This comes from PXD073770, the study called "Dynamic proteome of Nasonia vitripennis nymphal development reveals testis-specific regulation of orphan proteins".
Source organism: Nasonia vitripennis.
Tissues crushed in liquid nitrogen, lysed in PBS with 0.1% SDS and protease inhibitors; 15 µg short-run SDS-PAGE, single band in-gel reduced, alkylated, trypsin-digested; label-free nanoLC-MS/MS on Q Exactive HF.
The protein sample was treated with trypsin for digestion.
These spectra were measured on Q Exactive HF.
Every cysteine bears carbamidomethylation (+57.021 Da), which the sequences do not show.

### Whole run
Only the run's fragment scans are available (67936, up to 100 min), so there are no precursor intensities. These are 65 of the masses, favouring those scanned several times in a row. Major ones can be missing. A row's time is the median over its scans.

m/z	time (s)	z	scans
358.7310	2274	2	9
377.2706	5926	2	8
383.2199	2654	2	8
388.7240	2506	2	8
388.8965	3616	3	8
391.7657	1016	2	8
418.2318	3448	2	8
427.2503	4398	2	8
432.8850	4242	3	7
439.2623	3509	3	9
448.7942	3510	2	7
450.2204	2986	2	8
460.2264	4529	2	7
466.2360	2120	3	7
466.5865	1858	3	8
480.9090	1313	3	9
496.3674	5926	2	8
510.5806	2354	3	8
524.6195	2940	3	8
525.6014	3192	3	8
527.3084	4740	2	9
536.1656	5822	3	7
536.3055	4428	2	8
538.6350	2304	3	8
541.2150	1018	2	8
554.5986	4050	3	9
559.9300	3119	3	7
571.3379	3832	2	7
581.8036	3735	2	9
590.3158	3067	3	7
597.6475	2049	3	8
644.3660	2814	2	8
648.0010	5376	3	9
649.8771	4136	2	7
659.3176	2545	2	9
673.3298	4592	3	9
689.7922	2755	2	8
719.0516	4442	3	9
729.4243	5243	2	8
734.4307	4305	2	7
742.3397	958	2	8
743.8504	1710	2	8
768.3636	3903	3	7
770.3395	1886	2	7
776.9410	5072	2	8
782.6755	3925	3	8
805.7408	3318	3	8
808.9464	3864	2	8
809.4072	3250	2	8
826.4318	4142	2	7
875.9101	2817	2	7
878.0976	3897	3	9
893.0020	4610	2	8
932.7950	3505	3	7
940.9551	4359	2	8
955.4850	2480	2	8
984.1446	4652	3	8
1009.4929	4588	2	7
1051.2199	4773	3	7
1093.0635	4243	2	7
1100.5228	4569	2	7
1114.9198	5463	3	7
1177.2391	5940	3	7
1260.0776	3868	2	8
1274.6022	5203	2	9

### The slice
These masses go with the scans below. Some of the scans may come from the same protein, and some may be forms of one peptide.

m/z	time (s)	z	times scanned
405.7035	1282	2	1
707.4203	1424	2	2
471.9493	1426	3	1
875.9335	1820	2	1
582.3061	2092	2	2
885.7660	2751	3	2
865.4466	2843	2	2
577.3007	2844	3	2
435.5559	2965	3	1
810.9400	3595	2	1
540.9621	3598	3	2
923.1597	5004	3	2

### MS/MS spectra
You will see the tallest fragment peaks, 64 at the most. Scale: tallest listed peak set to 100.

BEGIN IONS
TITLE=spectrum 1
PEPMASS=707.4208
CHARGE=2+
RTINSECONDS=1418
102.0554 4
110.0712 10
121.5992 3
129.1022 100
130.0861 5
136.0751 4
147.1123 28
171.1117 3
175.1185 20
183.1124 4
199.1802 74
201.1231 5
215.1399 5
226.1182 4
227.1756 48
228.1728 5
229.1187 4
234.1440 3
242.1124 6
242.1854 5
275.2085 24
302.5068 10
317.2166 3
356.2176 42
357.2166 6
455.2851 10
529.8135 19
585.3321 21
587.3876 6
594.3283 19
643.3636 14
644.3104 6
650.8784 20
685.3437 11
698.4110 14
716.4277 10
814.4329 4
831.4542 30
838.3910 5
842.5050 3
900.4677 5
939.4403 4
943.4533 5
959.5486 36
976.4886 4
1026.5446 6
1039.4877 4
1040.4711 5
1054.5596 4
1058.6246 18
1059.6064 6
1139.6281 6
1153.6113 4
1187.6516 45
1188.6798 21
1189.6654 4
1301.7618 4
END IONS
Candidates, best first:
  IIEVKDEAQIKK (confidence 99%)
Source protein: Nucleosome assembly protein 1-like 4 (A0A7M6UCW4)
Ion assignments:
Imm-E: 102.0554
y1-H2O: 129.1022
y1-NH3: 130.0861
y1: 147.1123
a2: 199.1802
internal-EV-CO: 201.1231
b2: 227.1756
internal-EV: 229.1187
internal-IK: 242.1854
y2: 275.2085
b3: 356.2176
b4: 455.2851
y9 2+: 529.8135
y10-H2O 2+: 585.3321
y5: 587.3876
y10 2+: 594.3283
y11 2+: 650.8784
b6: 698.4110
y6: 716.4277
y7-NH3: 814.4329
y7: 831.4542
y8: 959.5486
b9: 1026.5446
y9: 1058.6246
b10: 1139.6281
y10: 1187.6516

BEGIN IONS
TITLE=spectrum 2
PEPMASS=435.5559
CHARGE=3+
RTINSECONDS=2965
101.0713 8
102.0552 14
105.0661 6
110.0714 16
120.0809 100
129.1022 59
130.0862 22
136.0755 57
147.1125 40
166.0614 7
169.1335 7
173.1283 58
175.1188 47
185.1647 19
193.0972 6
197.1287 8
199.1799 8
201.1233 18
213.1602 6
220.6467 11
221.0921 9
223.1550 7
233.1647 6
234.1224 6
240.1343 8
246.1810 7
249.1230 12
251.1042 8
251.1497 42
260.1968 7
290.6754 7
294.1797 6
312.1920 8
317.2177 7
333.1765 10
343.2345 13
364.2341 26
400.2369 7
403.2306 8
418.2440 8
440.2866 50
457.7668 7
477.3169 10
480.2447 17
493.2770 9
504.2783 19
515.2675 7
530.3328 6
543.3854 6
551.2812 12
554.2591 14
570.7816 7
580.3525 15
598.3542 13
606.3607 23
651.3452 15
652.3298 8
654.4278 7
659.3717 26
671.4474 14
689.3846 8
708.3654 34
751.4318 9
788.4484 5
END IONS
Candidates, best first:
  KFYDVTAFGEK (confidence 95%)
Source protein: Cytoplasmic aconitate hydratase (A0A7M7TAC9)
Ion assignments:
Imm-E: 102.0552
Imm-F: 120.0809
y1-H2O: 129.1022
y1-NH3: 130.0862
Imm-Y: 136.0755
y1: 147.1125
y3: 333.1765
y4: 480.2447
y5: 551.2812
b4: 554.2591
y6: 652.3298
Probably mixed in: LHIIEVGTPPVK, 3+, precursor 434.93. Ions: y2 246.1810, b2 251.1497, y3 343.2345, b3 364.2341, y4 440.2866, b4 477.3169, y6 598.3542, b5 606.3607

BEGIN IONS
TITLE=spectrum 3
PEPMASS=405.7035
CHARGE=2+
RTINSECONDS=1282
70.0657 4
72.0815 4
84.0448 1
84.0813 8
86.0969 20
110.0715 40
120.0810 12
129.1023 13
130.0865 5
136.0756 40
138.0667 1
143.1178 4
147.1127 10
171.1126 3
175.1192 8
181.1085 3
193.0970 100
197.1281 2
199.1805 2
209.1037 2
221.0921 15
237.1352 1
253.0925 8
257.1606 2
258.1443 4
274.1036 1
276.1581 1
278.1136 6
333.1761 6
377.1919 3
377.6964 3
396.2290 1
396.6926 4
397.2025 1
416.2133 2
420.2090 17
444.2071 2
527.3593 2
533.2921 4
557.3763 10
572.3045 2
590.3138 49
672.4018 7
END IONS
Candidates, best first:
  GYGLSGEK (confidence 99%)
Source protein: Cytoplasmic aconitate hydratase (A0A7M7TAC9)
Ion assignments:
Imm-E-H2O: 84.0448
Imm-K-NH3: 84.0813
Imm-L/I: 86.0969
y1-H2O: 129.1023
y1-NH3: 130.0865
Imm-Y: 136.0756
internal-GL-CO: 143.1178
y1: 147.1127
internal-GL: 171.1126
a2: 193.0970
b2: 221.0921
y2-H2O: 258.1443
internal-SGE: 274.1036
y2: 276.1581
b3: 278.1136
y3: 333.1761
y7 2+: 377.1919
y4: 420.2090
y5: 533.2921
y6-H2O: 572.3045
y6: 590.3138

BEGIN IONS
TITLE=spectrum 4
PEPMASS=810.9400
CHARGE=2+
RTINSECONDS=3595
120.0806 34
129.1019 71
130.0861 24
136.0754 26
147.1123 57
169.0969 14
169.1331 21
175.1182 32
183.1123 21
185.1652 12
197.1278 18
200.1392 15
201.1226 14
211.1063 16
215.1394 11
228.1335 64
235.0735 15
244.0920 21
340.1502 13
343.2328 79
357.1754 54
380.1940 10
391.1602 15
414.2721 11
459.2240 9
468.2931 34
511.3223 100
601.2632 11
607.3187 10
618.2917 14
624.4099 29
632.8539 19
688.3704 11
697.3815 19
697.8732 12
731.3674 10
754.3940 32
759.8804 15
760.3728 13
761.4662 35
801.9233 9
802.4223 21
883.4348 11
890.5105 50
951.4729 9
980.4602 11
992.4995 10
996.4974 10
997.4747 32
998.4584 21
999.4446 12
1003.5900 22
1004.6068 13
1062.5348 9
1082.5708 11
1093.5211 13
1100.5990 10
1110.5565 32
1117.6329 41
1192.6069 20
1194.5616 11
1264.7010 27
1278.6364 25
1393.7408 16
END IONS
Candidates, best first:
  LNEFNIEHLPAPVK (confidence 99%)
Source protein: Nucleosome assembly protein 1-like 4 (A0A7M6UCW4)
Ion assignments:
Imm-F: 120.0806
y1-H2O: 129.1019
y1-NH3: 130.0861
y1: 147.1123
internal-PA: 169.0969
internal-PV-CO: 169.1331
internal-PV: 197.1278
a2: 200.1392
b2-NH3: 211.1063
b2: 228.1335
internal-NE: 244.0920
b3-NH3: 340.1502
y3: 343.2328
b3: 357.1754
internal-IEH: 380.1940
internal-NEF: 391.1602
y4: 414.2721
y5: 511.3223
b5-NH3: 601.2632
b5: 618.2917
y6: 624.4099
y11 2+: 632.8539
y12-H2O 2+: 688.3704
y12 2+: 697.3815
b6: 731.3674
y13 2+: 754.3940
y7: 761.4662
prec-H2O 2+: 801.9233
prec-NH3 2+: 802.4223
y8: 890.5105
b8: 997.4747
y9: 1003.5900
b9-NH3: 1093.5211
y10-NH3: 1100.5990
b9: 1110.5565
y10: 1117.6329
y11: 1264.7010
b11: 1278.6364
y12: 1393.7408

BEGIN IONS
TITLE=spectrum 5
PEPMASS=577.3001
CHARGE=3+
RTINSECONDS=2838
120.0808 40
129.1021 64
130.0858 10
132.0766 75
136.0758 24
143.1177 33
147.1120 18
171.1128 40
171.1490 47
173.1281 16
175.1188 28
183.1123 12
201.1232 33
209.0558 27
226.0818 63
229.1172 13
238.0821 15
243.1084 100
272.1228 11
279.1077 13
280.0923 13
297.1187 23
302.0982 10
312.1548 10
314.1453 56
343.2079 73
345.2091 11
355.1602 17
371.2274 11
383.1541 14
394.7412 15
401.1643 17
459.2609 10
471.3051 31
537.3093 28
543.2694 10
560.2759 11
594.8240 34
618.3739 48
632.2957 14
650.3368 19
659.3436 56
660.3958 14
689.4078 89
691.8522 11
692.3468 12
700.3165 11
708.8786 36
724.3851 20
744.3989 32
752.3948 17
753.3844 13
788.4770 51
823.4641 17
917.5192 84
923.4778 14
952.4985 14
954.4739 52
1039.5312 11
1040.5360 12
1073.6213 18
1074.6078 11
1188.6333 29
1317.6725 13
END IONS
Candidates, best first:
  NQAVEDGVEVAFKPAR (confidence 99%)
Source protein: Cytoplasmic aconitate hydratase (A0A7M7TAC9)
Ion assignments:
Imm-F: 120.0808
internal-AV-CO: 143.1177
internal-AV: 171.1128
y1: 175.1188
internal-VE-CO: 201.1232
b2-NH3: 226.0818
internal-VE: 229.1172
b2: 243.1084
internal-DGV: 272.1228
b3-NH3: 297.1187
internal-EDG: 302.0982
b3: 314.1453
y3: 343.2079
y6 2+: 345.2091
y7 2+: 394.7412
internal-VEDG: 401.1643
y8 2+: 459.2609
y4: 471.3051
y10 2+: 537.3093
y11 2+: 594.8240
y5: 618.3739
y12-H2O 2+: 650.3368
y12 2+: 659.3436
y6: 689.4078
y13 2+: 708.8786
y14 2+: 744.3989
y7: 788.4770
y8: 917.5192
y10: 1073.6213
y11: 1188.6333
y12: 1317.6725

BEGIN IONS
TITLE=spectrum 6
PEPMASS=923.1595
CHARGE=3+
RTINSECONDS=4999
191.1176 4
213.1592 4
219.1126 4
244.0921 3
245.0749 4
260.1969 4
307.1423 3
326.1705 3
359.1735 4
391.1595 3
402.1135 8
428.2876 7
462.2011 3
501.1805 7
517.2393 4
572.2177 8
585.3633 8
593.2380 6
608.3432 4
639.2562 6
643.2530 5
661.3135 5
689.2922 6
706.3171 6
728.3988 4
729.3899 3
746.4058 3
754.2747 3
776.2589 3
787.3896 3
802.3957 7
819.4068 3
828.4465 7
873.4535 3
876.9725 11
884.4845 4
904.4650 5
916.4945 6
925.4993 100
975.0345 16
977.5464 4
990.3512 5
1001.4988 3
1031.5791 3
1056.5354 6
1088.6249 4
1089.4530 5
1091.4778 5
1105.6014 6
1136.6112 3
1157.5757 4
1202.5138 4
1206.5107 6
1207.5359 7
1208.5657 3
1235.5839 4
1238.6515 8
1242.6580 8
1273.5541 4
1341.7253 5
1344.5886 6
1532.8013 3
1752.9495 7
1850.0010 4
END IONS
Candidates, best first:
  AFENMLIVPPGSGIVHQVNLEYLAR (confidence 99%)
Source protein: Cytoplasmic aconitate hydratase (A0A7M7TAC9)
Ion assignments:
a2: 191.1176
b2: 219.1126
internal-EN: 244.0921
internal-NML: 359.1735
internal-FEN: 391.1595
b4: 462.2011
b5: 593.2380
b6-NH3: 689.2922
b6: 706.3171
b7: 819.4068
y15 2+: 828.4465
y16 2+: 876.9725
y17-H2O 2+: 916.4945
y17 2+: 925.4993
y18 2+: 975.0345
y8: 977.5464
y19 2+: 1031.5791
y9: 1105.6014
y10: 1242.6580
y11: 1341.7253
y16: 1752.9495
y17: 1850.0010
Probably mixed in: IVEYLQSMNEISAMTGDGVNDAPALK, 3+, precursor 922.78. Ions: b2 213.1592, y2 260.1969, y4 428.2876, y7 728.3988, b6 746.4058, y9 884.4845, y11 1056.5354, y12 1157.5757

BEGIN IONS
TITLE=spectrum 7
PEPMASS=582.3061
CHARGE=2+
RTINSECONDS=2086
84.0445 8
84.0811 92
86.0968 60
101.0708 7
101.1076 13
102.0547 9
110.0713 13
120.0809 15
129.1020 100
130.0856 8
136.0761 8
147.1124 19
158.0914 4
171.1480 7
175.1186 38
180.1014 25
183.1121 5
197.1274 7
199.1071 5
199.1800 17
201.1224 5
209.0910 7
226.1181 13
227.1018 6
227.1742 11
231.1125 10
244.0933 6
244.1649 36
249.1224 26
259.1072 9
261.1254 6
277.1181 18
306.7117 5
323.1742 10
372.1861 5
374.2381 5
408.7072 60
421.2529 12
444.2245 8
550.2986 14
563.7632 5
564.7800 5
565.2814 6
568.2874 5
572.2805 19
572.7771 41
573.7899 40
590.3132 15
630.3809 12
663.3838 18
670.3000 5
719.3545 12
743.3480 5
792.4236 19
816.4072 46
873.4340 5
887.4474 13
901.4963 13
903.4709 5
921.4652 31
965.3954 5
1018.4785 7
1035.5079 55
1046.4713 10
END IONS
Candidates, best first:
  KNEELEFVR (confidence 99%)
Source protein: Cytoplasmic aconitate hydratase (A0A7M7TAC9)
Ion assignments:
Imm-E-H2O: 84.0445
Imm-K-NH3: 84.0811
Imm-L/I: 86.0968
a1: 101.1076
Imm-E: 102.0547
Imm-F: 120.0809
y1-NH3: 158.0914
y1: 175.1186
b2-NH3: 226.1181
b3: 372.1861
y3: 421.2529
y4: 550.2986
prec-NH3 2+: 573.7899
y5: 663.3838
b6: 743.3480
y6: 792.4236
y7: 921.4652
y8-NH3: 1018.4785
y8: 1035.5079

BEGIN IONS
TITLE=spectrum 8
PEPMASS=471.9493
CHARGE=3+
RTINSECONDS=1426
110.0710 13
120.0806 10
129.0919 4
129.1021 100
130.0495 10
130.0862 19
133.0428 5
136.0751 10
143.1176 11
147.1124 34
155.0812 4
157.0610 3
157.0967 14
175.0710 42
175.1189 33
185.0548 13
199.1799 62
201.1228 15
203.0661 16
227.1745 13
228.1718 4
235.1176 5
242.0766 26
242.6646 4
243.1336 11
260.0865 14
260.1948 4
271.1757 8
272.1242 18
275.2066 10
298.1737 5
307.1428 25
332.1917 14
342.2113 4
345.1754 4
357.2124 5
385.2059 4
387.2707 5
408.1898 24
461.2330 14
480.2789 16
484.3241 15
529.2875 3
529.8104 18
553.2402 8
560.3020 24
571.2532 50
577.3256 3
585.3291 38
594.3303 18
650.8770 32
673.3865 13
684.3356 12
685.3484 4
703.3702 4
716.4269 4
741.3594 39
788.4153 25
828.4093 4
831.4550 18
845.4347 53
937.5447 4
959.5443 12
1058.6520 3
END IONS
The same neutral mass as scan 1, in a different charge state and at about the same time. Shared peaks include scan 1's y1, y2, y6, y7, y8, y9 2+, y10 2+ and y11 2+.
Candidates, best first:
  IIEVKDEAQIKK (confidence 99%)
Source protein: Nucleosome assembly protein 1-like 4 (A0A7M6UCW4)
Ion assignments:
y1-H2O: 129.1021
y1-NH3: 130.0862
y1: 147.1124
a2: 199.1799
b2: 227.1745
y2: 275.2066
internal-EVK: 357.2124
y8 2+: 480.2789
y9 2+: 529.8104
y10-H2O 2+: 585.3291
y10 2+: 594.3303
y11 2+: 650.8770
y6: 716.4269
y7: 831.4550
y8: 959.5443
Probably mixed in: VGDLVEGQK, 2+, precursor 472.76. Ions: b2 157.0967, b3 272.1242, y3 332.1917, b4 385.2059, y4 461.2330, y5 560.3020, y6 673.3865, y7 788.4153, y8 845.4347

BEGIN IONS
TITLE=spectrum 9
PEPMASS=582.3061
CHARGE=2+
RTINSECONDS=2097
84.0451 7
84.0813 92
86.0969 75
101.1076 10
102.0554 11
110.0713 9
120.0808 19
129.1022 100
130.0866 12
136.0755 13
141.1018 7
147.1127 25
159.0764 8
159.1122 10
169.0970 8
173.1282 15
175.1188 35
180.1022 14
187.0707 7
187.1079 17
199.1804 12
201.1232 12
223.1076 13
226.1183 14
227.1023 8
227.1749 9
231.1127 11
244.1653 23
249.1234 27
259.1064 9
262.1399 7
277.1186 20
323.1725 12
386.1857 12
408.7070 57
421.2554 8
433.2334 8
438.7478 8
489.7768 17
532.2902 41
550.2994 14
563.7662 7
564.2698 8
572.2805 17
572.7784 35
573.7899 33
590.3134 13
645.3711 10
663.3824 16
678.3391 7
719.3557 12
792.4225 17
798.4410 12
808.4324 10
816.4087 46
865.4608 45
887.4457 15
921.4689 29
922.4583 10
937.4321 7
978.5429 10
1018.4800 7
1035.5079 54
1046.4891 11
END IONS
Same precursor as scan 7 and at about the same time. Shared peaks include scan 7's y1, y3, y4, y5, y6, y7 and y8.
Candidates, best first:
  KNEELEFVR (confidence 99%)
Source protein: Cytoplasmic aconitate hydratase (A0A7M7TAC9)
Ion assignments:
Imm-E-H2O: 84.0451
Imm-K-NH3: 84.0813
Imm-L/I: 86.0969
a1: 101.1076
Imm-E: 102.0554
Imm-F: 120.0808
y1: 175.1188
b2-NH3: 226.1183
y3: 421.2554
y4-H2O: 532.2902
y4: 550.2994
prec-NH3 2+: 573.7899
y5-H2O: 645.3711
y5: 663.3824
y6: 792.4225
y7: 921.4689
y8-NH3: 1018.4800
y8: 1035.5079

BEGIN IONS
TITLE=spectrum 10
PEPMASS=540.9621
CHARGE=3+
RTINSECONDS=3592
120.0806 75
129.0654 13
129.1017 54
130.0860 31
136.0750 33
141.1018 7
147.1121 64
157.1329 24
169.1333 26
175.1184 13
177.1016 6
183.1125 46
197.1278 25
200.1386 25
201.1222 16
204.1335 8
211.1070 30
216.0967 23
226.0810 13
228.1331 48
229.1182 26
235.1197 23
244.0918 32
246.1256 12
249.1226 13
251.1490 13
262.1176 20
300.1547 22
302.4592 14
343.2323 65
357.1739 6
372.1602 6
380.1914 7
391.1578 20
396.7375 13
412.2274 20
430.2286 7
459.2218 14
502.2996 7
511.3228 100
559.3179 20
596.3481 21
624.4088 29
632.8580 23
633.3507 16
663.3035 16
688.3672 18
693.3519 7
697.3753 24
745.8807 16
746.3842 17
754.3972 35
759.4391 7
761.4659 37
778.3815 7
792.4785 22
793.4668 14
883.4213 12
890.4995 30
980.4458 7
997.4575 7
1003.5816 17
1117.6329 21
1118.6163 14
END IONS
The same neutral mass as scan 4, in a different charge state and at about the same time. Shared peaks include that scan's y6, y7, y8, y9, y10, y11 2+, y12 2+ and y13 2+.
Candidates, best first:
  LNEFNIEHLPAPVK (confidence 99%)
Source protein: Nucleosome assembly protein 1-like 4 (A0A7M6UCW4)
Ion assignments:
Imm-F: 120.0806
y1-H2O: 129.1017
y1-NH3: 130.0860
y1: 147.1121
internal-PV-CO: 169.1333
internal-PV: 197.1278
a2: 200.1386
b2-NH3: 211.1070
internal-NE-CO: 216.0967
internal-NE-H2O: 226.0810
b2: 228.1331
internal-NE: 244.0918
internal-HL: 251.1490
internal-FN: 262.1176
y3: 343.2323
b3: 357.1739
internal-IEH: 380.1914
internal-NEF: 391.1578
y9 2+: 502.2996
y5: 511.3228
y10 2+: 559.3179
y6: 624.4088
y11 2+: 632.8580
y12 2+: 697.3753
y13-NH3 2+: 745.8807
y13-NH3 2+ M+1: 746.3842
y13 2+: 754.3972
y7: 761.4659
y8: 890.4995
b8-NH3: 980.4458
y9: 1003.5816
y10: 1117.6329

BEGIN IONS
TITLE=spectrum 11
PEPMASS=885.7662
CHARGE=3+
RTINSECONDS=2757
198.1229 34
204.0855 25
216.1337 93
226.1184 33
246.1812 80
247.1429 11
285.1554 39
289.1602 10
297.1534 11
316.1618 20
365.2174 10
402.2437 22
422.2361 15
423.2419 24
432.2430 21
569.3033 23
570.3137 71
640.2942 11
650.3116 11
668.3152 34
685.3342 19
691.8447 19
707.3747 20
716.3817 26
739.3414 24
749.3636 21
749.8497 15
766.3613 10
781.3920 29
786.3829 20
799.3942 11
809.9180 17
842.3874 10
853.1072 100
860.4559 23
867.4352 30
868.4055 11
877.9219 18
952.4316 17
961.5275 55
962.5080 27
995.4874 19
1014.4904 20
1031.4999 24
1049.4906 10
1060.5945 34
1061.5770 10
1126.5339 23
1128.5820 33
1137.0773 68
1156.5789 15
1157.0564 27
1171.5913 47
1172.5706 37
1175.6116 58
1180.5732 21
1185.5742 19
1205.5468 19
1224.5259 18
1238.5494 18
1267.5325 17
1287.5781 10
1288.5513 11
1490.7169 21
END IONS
Candidates, best first: no peptide assigned

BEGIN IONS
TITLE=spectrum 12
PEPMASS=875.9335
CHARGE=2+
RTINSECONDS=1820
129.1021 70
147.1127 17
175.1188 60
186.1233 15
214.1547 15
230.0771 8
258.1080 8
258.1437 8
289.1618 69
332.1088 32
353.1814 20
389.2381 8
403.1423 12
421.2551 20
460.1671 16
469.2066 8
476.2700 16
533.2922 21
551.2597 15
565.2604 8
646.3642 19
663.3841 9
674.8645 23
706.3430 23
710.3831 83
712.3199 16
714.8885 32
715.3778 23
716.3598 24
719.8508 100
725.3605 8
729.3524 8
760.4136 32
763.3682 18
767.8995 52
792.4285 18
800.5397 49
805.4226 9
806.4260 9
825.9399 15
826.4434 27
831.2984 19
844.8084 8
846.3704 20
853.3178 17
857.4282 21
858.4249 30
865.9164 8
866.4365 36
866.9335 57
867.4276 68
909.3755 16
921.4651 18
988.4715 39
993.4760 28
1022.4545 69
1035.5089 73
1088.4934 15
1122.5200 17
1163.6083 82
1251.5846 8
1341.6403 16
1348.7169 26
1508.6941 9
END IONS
Relative to scan 7, the neutral mass is about 587.25 Da heavier. The peaks in common include scan 7's y1, y3, y5, y6, y7 and y8.
Candidates, best first:
  SEDAGKKNEELEFVR (confidence 99%)
Source protein: Cytoplasmic aconitate hydratase (A0A7M7TAC9)
Ion assignments:
y1: 175.1188
internal-GK: 186.1233
b3: 332.1088
b4: 403.1423
y3: 421.2551
b5: 460.1671
y10 2+: 646.3642
y5: 663.3841
y11 2+: 674.8645
y12 2+: 710.3831
b7: 716.3598
y13 2+: 767.8995
y6: 792.4285
prec-H2O 2+: 866.9335
prec-NH3 2+: 867.4276
y7: 921.4651
y8: 1035.5089
b10: 1088.4934
y9: 1163.6083
y11: 1348.7169

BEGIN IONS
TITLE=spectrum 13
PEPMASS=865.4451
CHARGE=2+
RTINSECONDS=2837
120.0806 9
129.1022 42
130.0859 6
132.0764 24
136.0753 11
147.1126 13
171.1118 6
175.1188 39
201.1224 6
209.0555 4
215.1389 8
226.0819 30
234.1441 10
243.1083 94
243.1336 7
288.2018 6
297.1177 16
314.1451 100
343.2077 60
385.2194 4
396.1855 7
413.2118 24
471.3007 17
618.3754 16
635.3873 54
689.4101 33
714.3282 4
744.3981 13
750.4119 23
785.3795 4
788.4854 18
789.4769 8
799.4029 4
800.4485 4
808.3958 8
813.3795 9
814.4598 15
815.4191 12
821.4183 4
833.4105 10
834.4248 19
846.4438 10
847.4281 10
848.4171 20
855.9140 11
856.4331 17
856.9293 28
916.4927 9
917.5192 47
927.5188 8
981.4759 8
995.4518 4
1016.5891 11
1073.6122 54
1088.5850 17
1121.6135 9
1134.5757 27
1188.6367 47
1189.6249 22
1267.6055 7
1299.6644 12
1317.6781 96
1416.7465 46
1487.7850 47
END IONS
The same neutral mass as scan 5, in a different charge state and at about the same time. Shared peaks include scan 5's y5, y6, y7, y8, y10, y11, y12 and y14 2+.
Candidates, best first:
  NQAVEDGVEVAFKPAR (confidence 99%)
Source protein: Cytoplasmic aconitate hydratase (A0A7M7TAC9)
Ion assignments:
Imm-F: 120.0806
internal-AV: 171.1118
y1: 175.1188
b2-NH3: 226.0819
b2: 243.1083
b3-NH3: 297.1177
b3: 314.1451
y3: 343.2077
a4: 385.2194
b4-NH3: 396.1855
b4: 413.2118
y4: 471.3007
y5: 618.3754
y6: 689.4101
y14 2+: 744.3981
a8: 785.3795
y7: 788.4854
b8: 813.3795
prec-H2O 2+: 856.4331
prec-NH3 2+: 856.9293
y8: 917.5192
y9: 1016.5891
y10: 1073.6122
y11: 1188.6367
y12-H2O: 1299.6644
y12: 1317.6781
y13: 1416.7465
y14: 1487.7850

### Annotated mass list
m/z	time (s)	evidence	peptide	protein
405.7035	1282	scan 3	GYGLSGEK	Cytoplasmic aconitate hydratase (A0A7M7TAC9)
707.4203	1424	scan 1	IIEVKDEAQIKK	Nucleosome assembly protein 1-like 4 (A0A7M6UCW4)
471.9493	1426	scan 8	IIEVKDEAQIKK	Nucleosome assembly protein 1-like 4 (A0A7M6UCW4)
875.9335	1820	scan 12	SEDAGKKNEELEFVR	Cytoplasmic aconitate hydratase (A0A7M7TAC9)
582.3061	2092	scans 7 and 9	KNEELEFVR	Cytoplasmic aconitate hydratase (A0A7M7TAC9)
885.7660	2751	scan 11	unassigned	-
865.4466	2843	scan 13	NQAVEDGVEVAFKPAR	Cytoplasmic aconitate hydratase (A0A7M7TAC9)
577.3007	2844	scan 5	NQAVEDGVEVAFKPAR	Cytoplasmic aconitate hydratase (A0A7M7TAC9)
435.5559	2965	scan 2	KFYDVTAFGEK	Cytoplasmic aconitate hydratase (A0A7M7TAC9)
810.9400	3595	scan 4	LNEFNIEHLPAPVK	Nucleosome assembly protein 1-like 4 (A0A7M6UCW4)
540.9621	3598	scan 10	LNEFNIEHLPAPVK	Nucleosome assembly protein 1-like 4 (A0A7M6UCW4)
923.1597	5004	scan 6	AFENMLIVPPGSGIVHQVNLEYLAR	Cytoplasmic aconitate hydratase (A0A7M7TAC9)

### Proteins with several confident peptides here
- Scans 1, 4, 8 and 10: 2 peptides of Nucleosome assembly protein 1-like 4 (A0A7M6UCW4). These scans cover residues 42-55 and 132-143 of its 386 residues.
- Scans 2, 3, 5, 6, 7, 9, 12 and 13: 6 peptides of Cytoplasmic aconitate hydratase (A0A7M7TAC9). These scans cover residues 22-32, 70-85, 138-152, 166-190 and 404-411 of its 891 residues.